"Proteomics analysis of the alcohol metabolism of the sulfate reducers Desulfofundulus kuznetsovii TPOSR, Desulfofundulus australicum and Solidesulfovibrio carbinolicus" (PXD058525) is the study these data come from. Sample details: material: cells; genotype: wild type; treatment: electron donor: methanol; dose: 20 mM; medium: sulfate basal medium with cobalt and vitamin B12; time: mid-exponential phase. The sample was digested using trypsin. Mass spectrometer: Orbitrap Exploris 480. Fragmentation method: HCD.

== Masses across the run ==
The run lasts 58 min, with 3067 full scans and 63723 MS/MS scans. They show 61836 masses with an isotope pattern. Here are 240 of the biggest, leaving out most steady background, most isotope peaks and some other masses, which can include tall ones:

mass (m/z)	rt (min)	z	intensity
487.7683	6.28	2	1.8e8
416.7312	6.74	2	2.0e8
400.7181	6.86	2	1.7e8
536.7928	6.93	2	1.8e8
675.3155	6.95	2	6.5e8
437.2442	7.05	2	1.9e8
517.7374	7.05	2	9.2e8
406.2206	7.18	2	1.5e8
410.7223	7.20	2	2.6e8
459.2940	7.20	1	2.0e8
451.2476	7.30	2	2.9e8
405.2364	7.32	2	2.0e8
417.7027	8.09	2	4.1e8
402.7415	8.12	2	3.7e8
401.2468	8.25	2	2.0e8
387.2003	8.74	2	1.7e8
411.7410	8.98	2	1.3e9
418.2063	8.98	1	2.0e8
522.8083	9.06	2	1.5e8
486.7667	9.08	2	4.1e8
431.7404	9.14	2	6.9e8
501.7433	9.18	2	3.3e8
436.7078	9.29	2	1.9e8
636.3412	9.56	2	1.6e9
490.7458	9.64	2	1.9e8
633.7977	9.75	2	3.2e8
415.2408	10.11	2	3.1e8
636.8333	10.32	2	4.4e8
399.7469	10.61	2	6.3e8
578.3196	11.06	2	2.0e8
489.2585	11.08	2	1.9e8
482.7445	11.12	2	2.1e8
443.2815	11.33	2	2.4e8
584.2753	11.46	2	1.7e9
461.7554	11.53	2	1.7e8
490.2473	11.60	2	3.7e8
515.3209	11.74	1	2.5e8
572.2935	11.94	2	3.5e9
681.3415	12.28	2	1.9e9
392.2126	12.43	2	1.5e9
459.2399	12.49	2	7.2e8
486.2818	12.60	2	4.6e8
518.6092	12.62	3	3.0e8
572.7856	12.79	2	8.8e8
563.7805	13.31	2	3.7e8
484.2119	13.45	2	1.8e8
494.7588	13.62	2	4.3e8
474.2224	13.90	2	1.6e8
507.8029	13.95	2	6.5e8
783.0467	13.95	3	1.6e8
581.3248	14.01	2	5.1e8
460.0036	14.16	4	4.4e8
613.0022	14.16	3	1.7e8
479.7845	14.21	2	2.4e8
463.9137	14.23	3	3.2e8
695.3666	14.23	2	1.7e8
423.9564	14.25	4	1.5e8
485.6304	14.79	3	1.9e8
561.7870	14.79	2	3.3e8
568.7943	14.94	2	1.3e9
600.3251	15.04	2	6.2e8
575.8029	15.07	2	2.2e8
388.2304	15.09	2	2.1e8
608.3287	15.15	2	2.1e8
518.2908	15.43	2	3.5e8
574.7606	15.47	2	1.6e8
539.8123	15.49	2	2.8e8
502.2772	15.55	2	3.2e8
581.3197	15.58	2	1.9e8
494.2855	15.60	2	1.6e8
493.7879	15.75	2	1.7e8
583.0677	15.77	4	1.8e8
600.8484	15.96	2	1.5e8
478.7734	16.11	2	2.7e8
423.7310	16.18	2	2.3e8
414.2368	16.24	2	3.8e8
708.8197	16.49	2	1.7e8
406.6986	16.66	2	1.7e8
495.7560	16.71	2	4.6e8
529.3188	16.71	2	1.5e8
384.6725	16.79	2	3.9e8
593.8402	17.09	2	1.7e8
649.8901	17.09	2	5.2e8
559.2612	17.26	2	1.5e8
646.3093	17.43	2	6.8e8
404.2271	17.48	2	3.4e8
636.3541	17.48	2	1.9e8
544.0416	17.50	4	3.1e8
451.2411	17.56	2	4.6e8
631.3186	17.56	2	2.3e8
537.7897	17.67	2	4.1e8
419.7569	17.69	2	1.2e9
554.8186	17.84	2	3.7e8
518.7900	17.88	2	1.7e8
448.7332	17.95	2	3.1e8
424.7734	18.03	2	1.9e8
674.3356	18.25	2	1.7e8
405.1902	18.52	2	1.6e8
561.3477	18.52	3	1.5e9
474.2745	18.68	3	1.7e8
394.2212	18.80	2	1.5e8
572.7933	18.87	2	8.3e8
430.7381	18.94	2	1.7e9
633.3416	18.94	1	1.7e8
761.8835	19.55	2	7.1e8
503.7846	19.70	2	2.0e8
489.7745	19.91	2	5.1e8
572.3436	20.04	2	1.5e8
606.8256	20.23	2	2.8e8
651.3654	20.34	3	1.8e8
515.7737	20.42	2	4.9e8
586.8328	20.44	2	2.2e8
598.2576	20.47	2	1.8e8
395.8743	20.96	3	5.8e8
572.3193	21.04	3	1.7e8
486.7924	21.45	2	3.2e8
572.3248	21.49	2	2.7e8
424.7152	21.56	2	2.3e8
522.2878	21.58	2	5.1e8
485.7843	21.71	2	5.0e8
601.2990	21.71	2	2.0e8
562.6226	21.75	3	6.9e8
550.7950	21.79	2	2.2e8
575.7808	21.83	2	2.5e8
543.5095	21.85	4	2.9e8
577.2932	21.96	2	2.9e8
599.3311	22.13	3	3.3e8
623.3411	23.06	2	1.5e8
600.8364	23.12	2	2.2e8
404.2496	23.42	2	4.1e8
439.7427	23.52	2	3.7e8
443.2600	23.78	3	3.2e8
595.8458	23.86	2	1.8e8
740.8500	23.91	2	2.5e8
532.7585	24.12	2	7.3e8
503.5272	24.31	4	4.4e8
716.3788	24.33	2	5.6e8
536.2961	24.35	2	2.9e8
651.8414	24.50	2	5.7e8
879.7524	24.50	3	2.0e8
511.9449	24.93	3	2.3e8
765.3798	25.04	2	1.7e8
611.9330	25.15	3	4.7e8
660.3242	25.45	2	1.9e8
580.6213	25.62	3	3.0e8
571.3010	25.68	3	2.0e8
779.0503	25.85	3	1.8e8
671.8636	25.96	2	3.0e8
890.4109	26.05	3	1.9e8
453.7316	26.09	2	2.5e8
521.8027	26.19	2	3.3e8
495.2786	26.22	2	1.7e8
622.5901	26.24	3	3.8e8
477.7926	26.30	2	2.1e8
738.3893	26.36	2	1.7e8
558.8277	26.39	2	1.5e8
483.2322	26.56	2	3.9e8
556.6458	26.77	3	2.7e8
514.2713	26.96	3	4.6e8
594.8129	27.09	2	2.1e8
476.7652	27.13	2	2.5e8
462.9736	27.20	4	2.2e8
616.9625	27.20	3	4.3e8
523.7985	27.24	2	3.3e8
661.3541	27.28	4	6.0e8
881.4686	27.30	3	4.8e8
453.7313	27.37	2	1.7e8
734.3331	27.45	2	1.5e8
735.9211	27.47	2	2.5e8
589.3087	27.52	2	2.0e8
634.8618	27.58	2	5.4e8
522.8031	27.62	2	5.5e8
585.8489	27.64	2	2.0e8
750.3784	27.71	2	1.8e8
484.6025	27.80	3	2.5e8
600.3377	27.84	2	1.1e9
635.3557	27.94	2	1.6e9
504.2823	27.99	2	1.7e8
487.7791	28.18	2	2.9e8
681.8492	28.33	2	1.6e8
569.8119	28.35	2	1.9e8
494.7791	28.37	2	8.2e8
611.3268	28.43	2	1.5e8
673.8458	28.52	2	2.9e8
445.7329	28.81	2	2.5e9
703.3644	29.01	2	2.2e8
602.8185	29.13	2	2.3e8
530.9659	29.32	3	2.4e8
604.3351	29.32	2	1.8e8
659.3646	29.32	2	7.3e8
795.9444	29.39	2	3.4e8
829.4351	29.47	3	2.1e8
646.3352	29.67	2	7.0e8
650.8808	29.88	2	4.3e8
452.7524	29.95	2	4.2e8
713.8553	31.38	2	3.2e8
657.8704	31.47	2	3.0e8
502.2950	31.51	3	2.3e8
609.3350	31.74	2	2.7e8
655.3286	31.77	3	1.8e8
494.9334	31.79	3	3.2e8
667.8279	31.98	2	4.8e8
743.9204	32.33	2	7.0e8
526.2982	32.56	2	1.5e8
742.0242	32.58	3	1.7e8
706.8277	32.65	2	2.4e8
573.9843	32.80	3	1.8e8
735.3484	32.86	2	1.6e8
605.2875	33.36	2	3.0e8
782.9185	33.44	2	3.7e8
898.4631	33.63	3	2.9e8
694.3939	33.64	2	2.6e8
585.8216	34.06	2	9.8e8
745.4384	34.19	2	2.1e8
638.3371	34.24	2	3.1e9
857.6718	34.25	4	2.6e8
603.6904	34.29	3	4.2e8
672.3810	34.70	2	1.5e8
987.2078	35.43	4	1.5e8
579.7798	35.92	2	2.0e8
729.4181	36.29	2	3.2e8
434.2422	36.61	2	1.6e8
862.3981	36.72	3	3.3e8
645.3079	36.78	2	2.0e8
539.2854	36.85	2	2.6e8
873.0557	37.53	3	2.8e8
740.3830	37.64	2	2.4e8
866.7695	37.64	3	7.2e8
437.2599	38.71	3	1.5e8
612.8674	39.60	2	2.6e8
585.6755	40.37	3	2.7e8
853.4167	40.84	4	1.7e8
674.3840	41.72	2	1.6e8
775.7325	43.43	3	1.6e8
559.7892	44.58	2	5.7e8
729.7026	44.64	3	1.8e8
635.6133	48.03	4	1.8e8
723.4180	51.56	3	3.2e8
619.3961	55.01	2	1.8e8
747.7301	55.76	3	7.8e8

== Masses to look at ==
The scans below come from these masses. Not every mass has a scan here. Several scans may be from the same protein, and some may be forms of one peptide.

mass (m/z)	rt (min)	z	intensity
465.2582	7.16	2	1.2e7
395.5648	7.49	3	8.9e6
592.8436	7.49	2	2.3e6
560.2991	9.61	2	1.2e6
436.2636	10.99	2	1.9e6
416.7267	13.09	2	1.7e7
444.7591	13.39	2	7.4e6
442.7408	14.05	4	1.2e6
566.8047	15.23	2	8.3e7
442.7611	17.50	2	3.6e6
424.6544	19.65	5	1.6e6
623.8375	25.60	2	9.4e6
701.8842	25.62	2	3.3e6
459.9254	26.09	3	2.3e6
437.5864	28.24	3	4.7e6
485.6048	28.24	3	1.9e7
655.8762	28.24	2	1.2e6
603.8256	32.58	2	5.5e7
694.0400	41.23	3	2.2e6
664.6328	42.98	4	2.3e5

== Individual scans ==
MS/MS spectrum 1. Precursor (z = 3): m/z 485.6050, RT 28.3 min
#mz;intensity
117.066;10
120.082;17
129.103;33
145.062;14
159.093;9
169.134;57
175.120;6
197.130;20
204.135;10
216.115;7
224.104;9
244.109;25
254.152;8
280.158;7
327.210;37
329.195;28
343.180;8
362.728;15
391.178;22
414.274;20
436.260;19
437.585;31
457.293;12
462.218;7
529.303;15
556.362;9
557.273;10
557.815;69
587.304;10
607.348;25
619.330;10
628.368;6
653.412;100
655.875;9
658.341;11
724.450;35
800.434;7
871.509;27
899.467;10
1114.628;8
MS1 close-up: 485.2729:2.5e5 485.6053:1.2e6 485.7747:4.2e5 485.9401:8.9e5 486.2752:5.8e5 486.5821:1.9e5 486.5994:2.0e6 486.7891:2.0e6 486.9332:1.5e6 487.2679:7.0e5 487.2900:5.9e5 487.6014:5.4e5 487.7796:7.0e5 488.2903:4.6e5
Interpretation: GSPVGWFAPVKPGR 99%
Protein: Large ribosomal subunit protein uL16 (rplP, A0A4P6HNT5, Solidesulfovibrio carbinolicus)
Annotated peaks: 175.12 (y1) | 329.20 (y3) | 457.29 (y4) | 556.36 (y5) | 653.41 (y6) | 327.21 (y6(2+)) | 724.45 (y7) | 362.73 (y7(2+)) | 436.26 (y8(2+)) | 529.30 (y9(2+)) | 1114.63 (y10) | 557.82 (y10(2+)) | 607.35 (y11(2+)) | 655.88 (y12(2+)) | 437.59 (y12(3+)) | 145.06 (b2) | 224.10 (b3-H2O) | 117.07 (a2) | 169.13 (internal-PV-CO) | 197.13 (internal-PV) | 216.12 (internal-GW-CO) | 244.11 (internal-GW) | 254.15 (internal-PVG) | 343.18 (internal-VGW) | 391.18 (internal-GWF) | 462.22 (internal-GWFA) | 587.30 (internal-PVGWF) | 658.34 (internal-PVGWFA) | 120.08 (imm(F)) | 159.09 (imm(W))

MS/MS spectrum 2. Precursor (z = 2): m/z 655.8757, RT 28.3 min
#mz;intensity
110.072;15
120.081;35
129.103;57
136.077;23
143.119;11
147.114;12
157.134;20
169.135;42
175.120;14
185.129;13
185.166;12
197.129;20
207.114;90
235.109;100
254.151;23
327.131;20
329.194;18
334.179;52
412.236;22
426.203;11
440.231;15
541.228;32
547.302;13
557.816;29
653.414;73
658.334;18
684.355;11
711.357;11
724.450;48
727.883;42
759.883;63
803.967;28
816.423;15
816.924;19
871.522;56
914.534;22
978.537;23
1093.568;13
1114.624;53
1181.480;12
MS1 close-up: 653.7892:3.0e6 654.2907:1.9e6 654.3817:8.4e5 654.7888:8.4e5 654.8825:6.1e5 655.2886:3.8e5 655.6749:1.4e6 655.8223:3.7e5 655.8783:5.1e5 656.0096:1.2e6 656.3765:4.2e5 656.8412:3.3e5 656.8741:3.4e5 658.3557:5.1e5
Compared with scan 1, the neutral mass is about 144.06 Da lighter. The two peak together, so the shorter may have broken off the longer in the ion source. Recurring here: that scan's y1, y3, y6, y7, y10 and y10(2+).
Interpretation: PVGWFAPVKPGR 99%
Protein: Large ribosomal subunit protein uL16 (rplP, A0A4P6HNT5, Solidesulfovibrio carbinolicus)
Annotated peaks: 175.12 (y1) | 329.19 (y3) | 653.41 (y6) | 724.45 (y7) | 871.52 (y8) | 1114.62 (y10) | 557.82 (y10(2+)) | 197.13 (b2) | 254.15 (b3) | 440.23 (b4) | 658.33 (b6) | 169.14 (a2) | 412.24 (a4) | 120.08 (imm(F))

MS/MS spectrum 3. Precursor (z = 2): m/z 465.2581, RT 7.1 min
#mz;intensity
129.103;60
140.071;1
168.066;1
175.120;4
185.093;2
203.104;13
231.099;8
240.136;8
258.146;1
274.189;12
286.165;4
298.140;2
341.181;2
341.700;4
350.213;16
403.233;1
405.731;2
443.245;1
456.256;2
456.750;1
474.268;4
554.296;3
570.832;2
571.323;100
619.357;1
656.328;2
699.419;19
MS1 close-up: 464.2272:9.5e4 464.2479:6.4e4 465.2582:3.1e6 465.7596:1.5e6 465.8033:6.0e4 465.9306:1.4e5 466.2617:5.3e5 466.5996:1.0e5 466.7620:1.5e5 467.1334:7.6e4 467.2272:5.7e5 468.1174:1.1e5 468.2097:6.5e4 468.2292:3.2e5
Interpretation: TEKPAEVR 99%
Protein: Large ribosomal subunit protein uL16 (rplP, A0A4P6HNT5, Solidesulfovibrio carbinolicus)
Annotated peaks: 175.12 (y1) | 274.19 (y2) | 403.23 (y3) | 474.27 (y4) | 571.32 (y5) | 286.17 (y5(2+)) | 699.42 (y6) | 350.21 (y6(2+)) | 231.10 (b2) | 656.33 (b6) | 554.30 (y5-NH3) | 341.70 (y6-NH3(2+)) | 405.73 (y7-H2O(2+)) | 341.18 (b3-H2O) | 203.10 (a2) | 456.26 (parent-H2O(2+)) | 456.75 (parent-NH3(2+)) | 240.14 (internal-EK-H2O) | 258.15 (internal-EK) | 298.14 (internal-PAE)

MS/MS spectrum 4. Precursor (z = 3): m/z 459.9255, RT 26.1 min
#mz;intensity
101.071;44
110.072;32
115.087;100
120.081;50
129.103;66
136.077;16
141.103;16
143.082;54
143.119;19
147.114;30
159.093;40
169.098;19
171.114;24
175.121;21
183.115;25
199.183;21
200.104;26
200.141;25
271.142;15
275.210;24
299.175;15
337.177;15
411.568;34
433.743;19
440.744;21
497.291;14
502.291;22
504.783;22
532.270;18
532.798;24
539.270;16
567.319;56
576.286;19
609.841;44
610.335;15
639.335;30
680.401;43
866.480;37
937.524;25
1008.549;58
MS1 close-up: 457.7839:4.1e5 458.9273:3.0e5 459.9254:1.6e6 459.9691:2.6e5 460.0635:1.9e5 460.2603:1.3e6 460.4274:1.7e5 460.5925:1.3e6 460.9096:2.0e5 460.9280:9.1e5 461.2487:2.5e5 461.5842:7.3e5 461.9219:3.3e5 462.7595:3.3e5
Interpretation: AAQVAAWLYEKK 99%
Protein: Ribosomal silencing factor RsfS (rsfS, A0A4P6HMJ9, Solidesulfovibrio carbinolicus)
Annotated peaks: 147.11 (y1) | 275.21 (y2) | 567.32 (y4) | 680.40 (y5) | 866.48 (y6) | 433.74 (y6(2+)) | 937.52 (y7) | 1008.55 (y8) | 504.78 (y8(2+)) | 143.08 (b2) | 271.14 (b3) | 129.10 (y1-H2O) | 115.09 (a2) | 143.12 (internal-VA-CO) | 171.11 (internal-VA) | 200.10 (internal-AQ) | 299.18 (internal-AQV) | 101.07 (imm(Q)) | 136.08 (imm(Y)) | 159.09 (imm(W))

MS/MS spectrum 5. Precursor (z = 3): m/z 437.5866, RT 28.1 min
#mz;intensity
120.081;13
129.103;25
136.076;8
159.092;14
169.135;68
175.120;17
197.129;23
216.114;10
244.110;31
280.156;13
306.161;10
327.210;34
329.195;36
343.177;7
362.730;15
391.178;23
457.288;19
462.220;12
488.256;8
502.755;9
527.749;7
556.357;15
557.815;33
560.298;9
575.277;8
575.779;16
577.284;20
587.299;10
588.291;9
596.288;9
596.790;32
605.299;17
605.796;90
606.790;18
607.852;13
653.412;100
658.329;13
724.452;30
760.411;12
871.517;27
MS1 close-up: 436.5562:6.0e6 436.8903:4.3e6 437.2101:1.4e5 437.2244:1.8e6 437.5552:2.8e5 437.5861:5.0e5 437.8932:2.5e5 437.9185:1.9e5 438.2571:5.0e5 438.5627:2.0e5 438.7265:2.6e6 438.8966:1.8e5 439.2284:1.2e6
Same neutral mass as scan 2, in a different charge state and at about the same time. The peaks in common include that scan's b2, b6, y1, y3, y6, y7, y8 and y10(2+).
Interpretation: PVGWFAPVKPGR 99%
Protein: Large ribosomal subunit protein uL16 (rplP, A0A4P6HNT5, Solidesulfovibrio carbinolicus)
Annotated peaks: 175.12 (y1) | 329.20 (y3) | 457.29 (y4) | 556.36 (y5) | 653.41 (y6) | 327.21 (y6(2+)) | 724.45 (y7) | 362.73 (y7(2+)) | 871.52 (y8) | 557.82 (y10(2+)) | 197.13 (b2) | 587.30 (b5) | 658.33 (b6) | 560.30 (b11-NH3(2+)) | 169.14 (a2) | 216.11 (internal-GW-CO) | 244.11 (internal-GW) | 343.18 (internal-VGW) | 391.18 (internal-GWF) | 120.08 (imm(F)) | 159.09 (imm(W))

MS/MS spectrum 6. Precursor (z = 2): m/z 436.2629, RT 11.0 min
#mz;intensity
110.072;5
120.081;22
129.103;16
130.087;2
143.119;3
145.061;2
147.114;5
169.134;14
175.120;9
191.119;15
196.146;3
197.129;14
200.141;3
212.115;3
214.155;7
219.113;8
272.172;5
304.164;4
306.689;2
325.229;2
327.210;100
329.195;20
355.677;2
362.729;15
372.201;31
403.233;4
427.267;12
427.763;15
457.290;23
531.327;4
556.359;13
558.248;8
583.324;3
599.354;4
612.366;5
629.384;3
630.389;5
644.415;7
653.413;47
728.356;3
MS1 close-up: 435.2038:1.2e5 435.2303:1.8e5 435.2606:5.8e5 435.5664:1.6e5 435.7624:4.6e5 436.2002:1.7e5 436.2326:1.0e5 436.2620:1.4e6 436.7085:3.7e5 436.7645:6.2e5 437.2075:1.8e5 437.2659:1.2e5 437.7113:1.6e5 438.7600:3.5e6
Against scan 2, this peptide measures about 439.23 Da lighter. Shared peaks include scan 2's y1, y3 and y6. Moved by the same mass: scan 2's b6 to 219.11 (b2 here).
Interpretation: FAPVKPGR 99%
Protein: Large ribosomal subunit protein uL16 (rplP, A0A4P6HNT5, Solidesulfovibrio carbinolicus)
Annotated peaks: 175.12 (y1) | 329.20 (y3) | 457.29 (y4) | 556.36 (y5) | 653.41 (y6) | 327.21 (y6(2+)) | 362.73 (y7(2+)) | 219.11 (b2) | 272.17 (b5(2+)) | 191.12 (a2) | 169.13 (internal-PV-CO) | 197.13 (internal-PV) | 120.08 (imm(F))

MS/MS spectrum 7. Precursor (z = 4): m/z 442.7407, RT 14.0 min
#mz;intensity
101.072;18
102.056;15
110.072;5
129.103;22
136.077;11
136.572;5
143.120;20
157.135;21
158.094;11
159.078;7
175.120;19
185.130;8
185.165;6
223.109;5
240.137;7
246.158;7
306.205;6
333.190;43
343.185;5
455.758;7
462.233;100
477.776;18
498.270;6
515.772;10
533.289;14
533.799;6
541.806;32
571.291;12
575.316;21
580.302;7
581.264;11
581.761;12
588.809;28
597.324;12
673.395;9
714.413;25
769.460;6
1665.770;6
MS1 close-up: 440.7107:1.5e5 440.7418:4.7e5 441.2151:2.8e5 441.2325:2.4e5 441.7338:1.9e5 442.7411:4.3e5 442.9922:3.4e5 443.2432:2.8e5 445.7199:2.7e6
Interpretation: ALEHGKLTSQQIESAR 90%
Protein: Large ribosomal subunit protein uL16 (rplP, A0A4P6HNT5, Solidesulfovibrio carbinolicus)
Annotated peaks: 175.12 (y1) | 246.16 (y2) | 333.19 (y3) | 462.23 (y4) | 575.32 (y5) | 185.13 (b2) | 533.29 (b10(2+)) | 597.32 (b11(2+)) | 158.09 (y1-NH3) | 223.11 (y4-NH3(2+)) | 343.19 (y6-H2O(2+)) | 588.81 (b11-NH3(2+)) | 157.14 (a2) | 159.08 (internal-SA) | 101.07 (imm(Q)) | 102.06 (imm(E)) | 110.07 (imm(H))

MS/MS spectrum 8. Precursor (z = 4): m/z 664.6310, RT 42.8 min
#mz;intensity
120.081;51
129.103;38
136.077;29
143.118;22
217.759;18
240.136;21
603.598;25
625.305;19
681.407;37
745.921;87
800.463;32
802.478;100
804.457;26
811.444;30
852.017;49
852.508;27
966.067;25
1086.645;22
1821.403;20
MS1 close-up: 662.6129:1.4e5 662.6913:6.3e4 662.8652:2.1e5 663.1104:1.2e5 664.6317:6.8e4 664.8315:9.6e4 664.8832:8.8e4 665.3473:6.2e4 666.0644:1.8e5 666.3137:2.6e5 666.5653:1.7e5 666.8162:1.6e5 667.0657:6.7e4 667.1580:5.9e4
Interpretation: VSAPELEVQVLEVSRPVEGIIVHR 60%
Protein: a variant or close relative of Alanine--tRNA ligase (alaS, A0A1M4Y8U4, Desulfofundulus australicus), if the peptide is right
Annotated peaks: 681.41 (y12(2+)) | 745.92 (y13(2+)) | 802.48 (y14(2+)) | 852.02 (y15(2+)) | 1086.65 (y19(2+)) | 240.14 (b3-H2O)

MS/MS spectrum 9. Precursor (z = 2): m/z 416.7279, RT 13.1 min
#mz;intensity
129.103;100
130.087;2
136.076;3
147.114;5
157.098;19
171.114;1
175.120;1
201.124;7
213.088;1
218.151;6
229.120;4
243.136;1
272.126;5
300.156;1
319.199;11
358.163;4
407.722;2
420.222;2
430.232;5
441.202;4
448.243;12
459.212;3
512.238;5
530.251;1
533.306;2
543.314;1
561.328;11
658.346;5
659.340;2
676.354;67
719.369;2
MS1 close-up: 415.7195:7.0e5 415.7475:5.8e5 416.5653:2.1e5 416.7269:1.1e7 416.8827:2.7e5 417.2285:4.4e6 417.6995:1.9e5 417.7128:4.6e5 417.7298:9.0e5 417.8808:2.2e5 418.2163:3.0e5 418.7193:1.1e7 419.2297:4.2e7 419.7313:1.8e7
Interpretation: GVDIETAK 99%
Protein: Large ribosomal subunit protein uL16 (rplP, A0A4P6HNT5, Solidesulfovibrio carbinolicus)
Annotated peaks: 147.11 (y1) | 218.15 (y2) | 319.20 (y3) | 448.24 (y4) | 561.33 (y5) | 676.35 (y6) | 157.10 (b2) | 272.13 (b3) | 130.09 (y1-NH3) | 201.12 (y2-NH3) | 430.23 (y4-H2O) | 543.31 (y5-H2O) | 658.35 (y6-H2O) | 129.10 (a2) | 407.72 (parent-H2O(2+)) | 229.12 (internal-DI) | 243.14 (internal-IE) | 358.16 (internal-DIE) | 459.21 (internal-DIET)

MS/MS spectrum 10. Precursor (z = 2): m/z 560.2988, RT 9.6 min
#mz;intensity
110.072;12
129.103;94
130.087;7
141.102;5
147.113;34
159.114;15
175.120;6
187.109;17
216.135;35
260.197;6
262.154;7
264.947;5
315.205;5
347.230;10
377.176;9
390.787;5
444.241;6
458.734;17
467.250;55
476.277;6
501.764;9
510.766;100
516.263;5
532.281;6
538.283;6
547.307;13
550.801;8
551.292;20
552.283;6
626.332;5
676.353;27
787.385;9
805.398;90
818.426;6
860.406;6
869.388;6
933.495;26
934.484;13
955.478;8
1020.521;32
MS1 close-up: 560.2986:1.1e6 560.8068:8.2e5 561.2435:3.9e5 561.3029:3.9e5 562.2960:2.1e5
Interpretation: unknown

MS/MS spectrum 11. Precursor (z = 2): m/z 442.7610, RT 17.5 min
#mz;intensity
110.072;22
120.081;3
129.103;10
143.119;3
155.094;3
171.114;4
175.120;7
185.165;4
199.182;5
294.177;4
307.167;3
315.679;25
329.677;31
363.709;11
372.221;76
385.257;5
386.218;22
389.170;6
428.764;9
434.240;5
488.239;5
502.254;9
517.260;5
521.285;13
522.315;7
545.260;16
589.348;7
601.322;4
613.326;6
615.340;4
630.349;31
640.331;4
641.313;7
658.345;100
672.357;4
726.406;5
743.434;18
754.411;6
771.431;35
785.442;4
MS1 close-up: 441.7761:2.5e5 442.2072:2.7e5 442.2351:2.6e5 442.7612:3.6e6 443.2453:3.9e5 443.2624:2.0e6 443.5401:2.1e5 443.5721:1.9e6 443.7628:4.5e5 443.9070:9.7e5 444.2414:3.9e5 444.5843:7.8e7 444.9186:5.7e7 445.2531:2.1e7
Interpretation: VLGLPEEK 85%
Protein: Alanine--tRNA ligase (alaS, A0A1M4Y8U4, Desulfofundulus australicus)
Annotated peaks: 502.25 (y4) | 615.34 (y5) | 672.36 (y6) | 785.44 (y7) | 129.10 (y1-H2O) | 185.17 (a2) | 434.24 (parent-NH3(2+))

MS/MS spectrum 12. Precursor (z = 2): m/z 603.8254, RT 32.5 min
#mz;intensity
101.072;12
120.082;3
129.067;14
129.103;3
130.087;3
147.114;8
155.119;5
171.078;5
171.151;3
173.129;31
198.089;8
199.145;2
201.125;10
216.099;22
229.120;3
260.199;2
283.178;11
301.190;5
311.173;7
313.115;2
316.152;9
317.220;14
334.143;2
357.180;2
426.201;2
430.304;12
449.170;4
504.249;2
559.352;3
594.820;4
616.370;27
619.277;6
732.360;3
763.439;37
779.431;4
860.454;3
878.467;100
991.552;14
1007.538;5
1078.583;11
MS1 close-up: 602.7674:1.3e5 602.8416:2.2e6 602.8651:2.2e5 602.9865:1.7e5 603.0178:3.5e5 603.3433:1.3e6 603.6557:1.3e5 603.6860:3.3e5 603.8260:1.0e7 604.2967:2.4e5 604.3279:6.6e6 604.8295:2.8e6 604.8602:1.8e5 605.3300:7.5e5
Interpretation: GASIDFGEIGIK 99%
Protein: Large ribosomal subunit protein uL16 (rplP, A0A4P6HNT5, Solidesulfovibrio carbinolicus)
Annotated peaks: 147.11 (y1) | 260.20 (y2) | 317.22 (y3) | 430.30 (y4) | 559.35 (y5) | 616.37 (y6) | 763.44 (y7) | 878.47 (y8) | 991.55 (y9) | 1078.58 (y10) | 129.07 (b2) | 216.10 (b3) | 129.10 (y1-H2O) | 130.09 (y1-NH3) | 860.45 (y8-H2O) | 198.09 (b3-H2O) | 311.17 (b4-H2O) | 426.20 (b5-H2O) | 101.07 (a2) | 594.82 (parent-H2O(2+)) | 173.13 (internal-SI-CO) | 201.13 (internal-SI) | 229.12 (internal-ID) | 316.15 (internal-SID) | 334.14 (internal-FGE) | 357.18 (internal-GEIG) | 449.17 (internal-DFGE) | 120.08 (imm(F))

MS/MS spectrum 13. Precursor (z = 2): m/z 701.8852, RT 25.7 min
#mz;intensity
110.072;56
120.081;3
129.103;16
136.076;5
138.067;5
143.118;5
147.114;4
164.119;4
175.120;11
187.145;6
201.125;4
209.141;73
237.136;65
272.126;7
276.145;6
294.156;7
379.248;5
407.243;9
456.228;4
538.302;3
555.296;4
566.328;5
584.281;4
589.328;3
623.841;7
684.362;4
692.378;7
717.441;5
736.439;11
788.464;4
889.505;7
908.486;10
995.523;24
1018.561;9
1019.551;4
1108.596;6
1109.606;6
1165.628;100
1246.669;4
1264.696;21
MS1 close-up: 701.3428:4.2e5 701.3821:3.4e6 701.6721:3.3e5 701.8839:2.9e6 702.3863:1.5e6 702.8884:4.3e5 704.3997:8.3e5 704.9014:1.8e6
Against scan 9, this peptide measures about 570.31 Da heavier. Shared peaks include that scan's b3. Shifted by that mass: that scan's y2 to 788.46 (y7 here), y3 to 889.51 (y8 here), y4 to 1018.56 (y9 here), y6 to 1246.67 (y11 here).
Interpretation: GVDIETAKEALTR 98%
Protein: Large ribosomal subunit protein uL16 (rplP, A0A4P6HNT5, Solidesulfovibrio carbinolicus)
Annotated peaks: 175.12 (y1) | 589.33 (y5) | 788.46 (y7) | 889.51 (y8) | 1018.56 (y9) | 566.33 (y10(2+)) | 1246.67 (y11) | 623.84 (y11(2+)) | 272.13 (b3) | 1109.61 (b11-H2O) | 555.30 (b11-H2O(2+)) | 129.10 (a2)
Further peaks fit a co-eluting peptide: HVGLSGDVVYTVR, 2+, precursor 701.38. Ions: 237.14 (b2) | 294.16 (b3) | 407.24 (b4) | 538.30 (y4) | 736.44 (y6) | 908.49 (y8) | 995.52 (y9) | 1165.63 (y11) | 1264.70 (y12)

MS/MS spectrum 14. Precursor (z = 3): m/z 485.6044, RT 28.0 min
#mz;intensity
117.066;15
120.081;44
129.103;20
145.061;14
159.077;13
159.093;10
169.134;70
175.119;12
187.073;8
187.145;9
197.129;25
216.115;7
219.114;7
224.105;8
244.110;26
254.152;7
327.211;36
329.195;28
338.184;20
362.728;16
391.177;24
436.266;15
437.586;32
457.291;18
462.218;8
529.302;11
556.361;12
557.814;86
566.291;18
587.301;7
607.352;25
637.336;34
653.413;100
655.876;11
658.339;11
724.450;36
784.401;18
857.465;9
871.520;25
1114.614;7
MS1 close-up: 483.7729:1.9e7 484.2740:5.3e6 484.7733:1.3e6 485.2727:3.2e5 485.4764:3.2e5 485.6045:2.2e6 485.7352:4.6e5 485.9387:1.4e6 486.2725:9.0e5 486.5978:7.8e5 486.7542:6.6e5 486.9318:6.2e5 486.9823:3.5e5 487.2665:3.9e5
Same precursor as scan 1 and at about the same time. Recurring here: that scan's y7(2+), y8(2+), y9(2+), y10, y10(2+), y11(2+), y12(2+) and y12(3+).
Interpretation: GSPVGWFAPVKPGR 99%
Protein: Large ribosomal subunit protein uL16 (rplP, A0A4P6HNT5, Solidesulfovibrio carbinolicus)
Annotated peaks: 175.12 (y1) | 329.20 (y3) | 457.29 (y4) | 556.36 (y5) | 653.41 (y6) | 327.21 (y6(2+)) | 724.45 (y7) | 362.73 (y7(2+)) | 871.52 (y8) | 436.27 (y8(2+)) | 529.30 (y9(2+)) | 1114.61 (y10) | 557.81 (y10(2+)) | 607.35 (y11(2+)) | 655.88 (y12(2+)) | 437.59 (y12(3+)) | 145.06 (b2) | 224.11 (b3-H2O) | 117.07 (a2) | 169.13 (internal-PV-CO) | 197.13 (internal-PV) | 216.12 (internal-GW-CO) | 219.11 (internal-FA) | 244.11 (internal-GW) | 254.15 (internal-PVG) | 391.18 (internal-GWF) | 462.22 (internal-GWFA) | 587.30 (internal-PVGWF) | 658.34 (internal-PVGWFA) | 120.08 (imm(F)) | 159.09 (imm(W))

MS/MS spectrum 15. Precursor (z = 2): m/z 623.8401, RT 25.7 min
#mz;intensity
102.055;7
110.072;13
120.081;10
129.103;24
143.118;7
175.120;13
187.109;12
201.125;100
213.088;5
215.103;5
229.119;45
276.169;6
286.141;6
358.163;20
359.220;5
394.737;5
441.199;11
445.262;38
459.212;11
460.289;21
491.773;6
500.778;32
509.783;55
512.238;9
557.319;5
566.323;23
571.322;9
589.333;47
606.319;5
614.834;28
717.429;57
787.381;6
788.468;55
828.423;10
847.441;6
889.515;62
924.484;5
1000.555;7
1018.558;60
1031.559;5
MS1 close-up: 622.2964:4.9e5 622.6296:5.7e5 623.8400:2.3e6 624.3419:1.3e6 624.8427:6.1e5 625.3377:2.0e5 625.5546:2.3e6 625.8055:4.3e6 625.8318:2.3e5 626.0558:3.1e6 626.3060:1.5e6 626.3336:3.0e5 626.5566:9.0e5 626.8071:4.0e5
Compared with scan 13, this peptide measures about 156.09 Da lighter. Shared peaks include scan 13's y1, y5, y7, y8, y9 and y10(2+).
Interpretation: DIETAKEALTR 99%
Protein: Large ribosomal subunit protein uL16 (rplP, A0A4P6HNT5, Solidesulfovibrio carbinolicus)
Annotated peaks: 175.12 (y1) | 276.17 (y2) | 460.29 (y4) | 589.33 (y5) | 717.43 (y6) | 359.22 (y6(2+)) | 788.47 (y7) | 394.74 (y7(2+)) | 889.52 (y8) | 445.26 (y8(2+)) | 1018.56 (y9) | 509.78 (y9(2+)) | 566.32 (y10(2+)) | 229.12 (b2) | 358.16 (b3) | 459.21 (b4) | 787.38 (b7) | 571.32 (y5-H2O) | 1000.56 (y9-H2O) | 500.78 (y9-H2O(2+)) | 557.32 (y10-H2O(2+)) | 441.20 (b4-H2O) | 512.24 (b5-H2O) | 201.13 (a2) | 614.83 (parent-H2O(2+)) | 102.06 (imm(E))

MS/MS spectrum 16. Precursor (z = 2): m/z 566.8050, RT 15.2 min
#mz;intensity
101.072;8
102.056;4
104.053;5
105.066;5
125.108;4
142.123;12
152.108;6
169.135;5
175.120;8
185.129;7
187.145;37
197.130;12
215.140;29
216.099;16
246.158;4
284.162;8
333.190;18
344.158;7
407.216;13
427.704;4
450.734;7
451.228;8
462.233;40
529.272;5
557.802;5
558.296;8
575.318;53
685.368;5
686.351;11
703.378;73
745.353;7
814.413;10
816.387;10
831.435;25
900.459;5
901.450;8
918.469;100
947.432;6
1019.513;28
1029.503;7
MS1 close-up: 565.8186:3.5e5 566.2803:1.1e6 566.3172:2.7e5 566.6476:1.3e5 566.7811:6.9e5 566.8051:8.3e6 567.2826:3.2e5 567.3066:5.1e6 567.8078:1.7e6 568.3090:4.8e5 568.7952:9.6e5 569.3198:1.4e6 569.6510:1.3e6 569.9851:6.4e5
Relative to scan 7, this peptide measures about 635.34 Da lighter. Shared peaks include scan 7's y1, y2, y3, y4 and y5.
Interpretation: LTSQQIESAR 99%
Protein: Large ribosomal subunit protein uL16 (rplP, A0A4P6HNT5, Solidesulfovibrio carbinolicus)
Annotated peaks: 175.12 (y1) | 246.16 (y2) | 333.19 (y3) | 462.23 (y4) | 575.32 (y5) | 703.38 (y6) | 831.44 (y7) | 918.47 (y8) | 1019.51 (y9) | 215.14 (b2) | 558.30 (b5) | 685.37 (y6-H2O) | 686.35 (y6-NH3) | 814.41 (y7-NH3) | 407.22 (y7-H2O(2+)) | 900.46 (y8-H2O) | 901.45 (y8-NH3) | 450.73 (y8-H2O(2+)) | 451.23 (y8-NH3(2+)) | 197.13 (b2-H2O) | 284.16 (b3-H2O) | 187.15 (a2) | 557.80 (parent-H2O(2+)) | 216.10 (internal-SQ) | 344.16 (internal-SQQ) | 101.07 (imm(Q)) | 102.06 (imm(E))
Further peaks fit a co-eluting peptide: LAMATDEPQR, 2+, precursor 566.28. Ions: 185.13 (b2) | 529.27 (y4) | 745.35 (y6) | 816.39 (y7) | 947.43 (y8)

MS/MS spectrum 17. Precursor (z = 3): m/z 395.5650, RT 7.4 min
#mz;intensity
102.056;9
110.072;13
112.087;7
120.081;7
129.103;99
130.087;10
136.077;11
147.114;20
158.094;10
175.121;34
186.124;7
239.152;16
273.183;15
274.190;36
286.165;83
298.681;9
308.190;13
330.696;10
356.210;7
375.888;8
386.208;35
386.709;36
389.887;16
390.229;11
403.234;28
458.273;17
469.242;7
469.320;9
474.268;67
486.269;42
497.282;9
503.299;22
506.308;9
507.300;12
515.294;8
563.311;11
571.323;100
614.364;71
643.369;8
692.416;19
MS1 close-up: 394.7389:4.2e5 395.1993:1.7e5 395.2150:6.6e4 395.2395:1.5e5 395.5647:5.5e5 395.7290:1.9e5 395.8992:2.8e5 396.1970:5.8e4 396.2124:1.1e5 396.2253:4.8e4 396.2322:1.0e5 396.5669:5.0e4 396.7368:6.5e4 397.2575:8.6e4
Compared with scan 3, the neutral mass is about 255.17 Da heavier. Shared peaks include scan 3's y1, y2, y3, y4, y5 and y5(2+). Shifted by that mass: that scan's b2 to 486.27 (b4 here).
Interpretation: VRTEKPAEVR 99%
Protein: Large ribosomal subunit protein uL16 (rplP, A0A4P6HNT5, Solidesulfovibrio carbinolicus)
Annotated peaks: 175.12 (y1) | 274.19 (y2) | 403.23 (y3) | 474.27 (y4) | 571.32 (y5) | 286.17 (y5(2+)) | 486.27 (b4) | 614.36 (b5) | 356.21 (b6(2+)) | 158.09 (y1-NH3) | 386.21 (y3-NH3) | 239.15 (b2-NH3) | 469.24 (b4-NH3) | 298.68 (b5-H2O(2+)) | 458.27 (a4) | 389.89 (parent-NH3(3+)) | 515.29 (internal-RTEK) | 102.06 (imm(E)) | 112.09 (imm(R-NH3))

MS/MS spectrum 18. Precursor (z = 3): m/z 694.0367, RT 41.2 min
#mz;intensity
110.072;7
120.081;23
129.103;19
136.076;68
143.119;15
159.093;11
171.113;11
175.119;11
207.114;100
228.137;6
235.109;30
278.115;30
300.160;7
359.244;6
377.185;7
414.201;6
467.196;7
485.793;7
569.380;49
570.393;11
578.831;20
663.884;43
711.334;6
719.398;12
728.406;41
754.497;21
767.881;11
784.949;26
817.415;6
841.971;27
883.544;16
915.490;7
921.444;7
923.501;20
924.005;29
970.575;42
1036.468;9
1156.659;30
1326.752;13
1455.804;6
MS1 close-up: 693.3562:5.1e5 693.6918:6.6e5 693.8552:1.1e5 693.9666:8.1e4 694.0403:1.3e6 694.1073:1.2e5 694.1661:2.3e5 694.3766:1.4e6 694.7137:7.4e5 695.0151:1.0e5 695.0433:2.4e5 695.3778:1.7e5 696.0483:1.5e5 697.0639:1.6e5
Interpretation: SFYNLEGLWSEGKPIALR 99%
Protein: Ribosomal silencing factor RsfS (rsfS, A0A4P6HMJ9, Solidesulfovibrio carbinolicus)
Annotated peaks: 175.12 (y1) | 359.24 (y3) | 569.38 (y5) | 754.50 (y7) | 883.54 (y8) | 970.58 (y9) | 485.79 (y9(2+)) | 1156.66 (y10) | 578.83 (y10(2+)) | 1326.75 (y12) | 663.88 (y12(2+)) | 1455.80 (y13) | 728.41 (y13(2+)) | 784.95 (y14(2+)) | 841.97 (y15(2+)) | 923.50 (y16(2+)) | 235.11 (b2) | 719.40 (y13-H2O(2+)) | 207.11 (a2) | 143.12 (internal-GL-CO) | 171.11 (internal-GL) | 228.14 (internal-NL) | 278.12 (internal-YN) | 300.16 (internal-LEG) | 414.20 (internal-NLEG) | 120.08 (imm(F)) | 136.08 (imm(Y)) | 159.09 (imm(W)) | 924.01 (y16(2+) 13C)

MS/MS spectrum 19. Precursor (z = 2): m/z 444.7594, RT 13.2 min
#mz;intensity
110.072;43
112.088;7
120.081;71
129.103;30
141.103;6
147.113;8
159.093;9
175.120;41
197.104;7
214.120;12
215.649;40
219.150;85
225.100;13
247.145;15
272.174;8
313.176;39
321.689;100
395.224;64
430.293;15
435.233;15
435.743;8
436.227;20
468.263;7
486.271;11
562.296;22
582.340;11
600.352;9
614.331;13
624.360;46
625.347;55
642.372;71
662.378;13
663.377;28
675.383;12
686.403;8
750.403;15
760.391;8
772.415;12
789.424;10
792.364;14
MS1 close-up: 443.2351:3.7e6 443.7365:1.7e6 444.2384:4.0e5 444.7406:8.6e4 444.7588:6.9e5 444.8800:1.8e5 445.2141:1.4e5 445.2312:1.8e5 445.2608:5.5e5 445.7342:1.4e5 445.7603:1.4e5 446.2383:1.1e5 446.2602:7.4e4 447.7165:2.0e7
Interpretation: VFPDRVR 90%
Protein: Large ribosomal subunit protein uL16 (rplP, A0A4P6HNT5, Solidesulfovibrio carbinolicus)
Annotated peaks: 175.12 (y1) | 430.29 (y3) | 642.37 (y5) | 321.69 (y5(2+)) | 395.22 (y6(2+)) | 247.15 (b2) | 624.36 (y5-H2O) | 625.35 (y5-NH3) | 313.18 (y5-NH3(2+)) | 772.42 (y6-NH3) | 219.15 (a2) | 468.26 (internal-PDRV) | 112.09 (imm(R-NH3)) | 120.08 (imm(F))

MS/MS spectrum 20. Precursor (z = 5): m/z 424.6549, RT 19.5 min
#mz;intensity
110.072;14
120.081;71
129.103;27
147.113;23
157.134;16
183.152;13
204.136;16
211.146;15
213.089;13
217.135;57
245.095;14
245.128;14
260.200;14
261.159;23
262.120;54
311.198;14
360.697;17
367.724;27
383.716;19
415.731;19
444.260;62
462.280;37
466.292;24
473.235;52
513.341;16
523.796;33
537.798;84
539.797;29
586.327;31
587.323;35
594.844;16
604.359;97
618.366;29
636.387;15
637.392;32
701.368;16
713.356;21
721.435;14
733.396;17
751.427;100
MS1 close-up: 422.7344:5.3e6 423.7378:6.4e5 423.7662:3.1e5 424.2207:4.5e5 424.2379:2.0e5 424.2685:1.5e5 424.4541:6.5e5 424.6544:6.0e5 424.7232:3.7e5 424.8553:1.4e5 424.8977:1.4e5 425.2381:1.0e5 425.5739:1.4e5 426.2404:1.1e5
Interpretation: unassigned

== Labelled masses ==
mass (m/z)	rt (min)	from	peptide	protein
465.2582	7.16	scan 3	TEKPAEVR	rplP
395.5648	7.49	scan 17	VRTEKPAEVR	rplP
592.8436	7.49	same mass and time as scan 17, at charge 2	VRTEKPAEVR	rplP
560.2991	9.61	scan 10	unknown	-
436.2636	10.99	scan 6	FAPVKPGR	rplP
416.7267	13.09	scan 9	GVDIETAK	rplP
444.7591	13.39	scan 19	VFPDRVR	rplP
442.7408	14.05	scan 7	ALEHGKLTSQQIESAR	rplP
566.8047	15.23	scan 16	LTSQQIESAR	rplP
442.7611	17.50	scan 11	VLGLPEEK	alaS
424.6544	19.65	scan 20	unknown	-
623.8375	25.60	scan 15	DIETAKEALTR	rplP
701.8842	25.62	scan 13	GVDIETAKEALTR	rplP
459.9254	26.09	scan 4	AAQVAAWLYEKK	rsfS
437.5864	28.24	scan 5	PVGWFAPVKPGR	rplP
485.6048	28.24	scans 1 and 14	GSPVGWFAPVKPGR	rplP
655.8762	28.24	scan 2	PVGWFAPVKPGR	rplP
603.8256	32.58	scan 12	GASIDFGEIGIK	rplP
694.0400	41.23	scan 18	SFYNLEGLWSEGKPIALR	rsfS
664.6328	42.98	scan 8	VSAPELEVQVLEVSRPVEGIIVHR (uncertain)	a variant or close relative of alaS, if the peptide is right

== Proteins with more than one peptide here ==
- Scans 1, 2, 3, 5, 6, 7, 9, 12, 13, 14, 15, 16, 17 and 19: 12 peptides of Large ribosomal subunit protein uL16 (rplP, A0A4P6HNT5, Solidesulfovibrio carbinolicus). These scans cover residues 24-51, 68-82, 88-101 and 108-120 of its 137 residues.
- Scans 4 and 18: 2 peptides of Ribosomal silencing factor RsfS (rsfS, A0A4P6HMJ9, Solidesulfovibrio carbinolicus). These scans cover residues 16-27 and 105-122 of its 154 residues.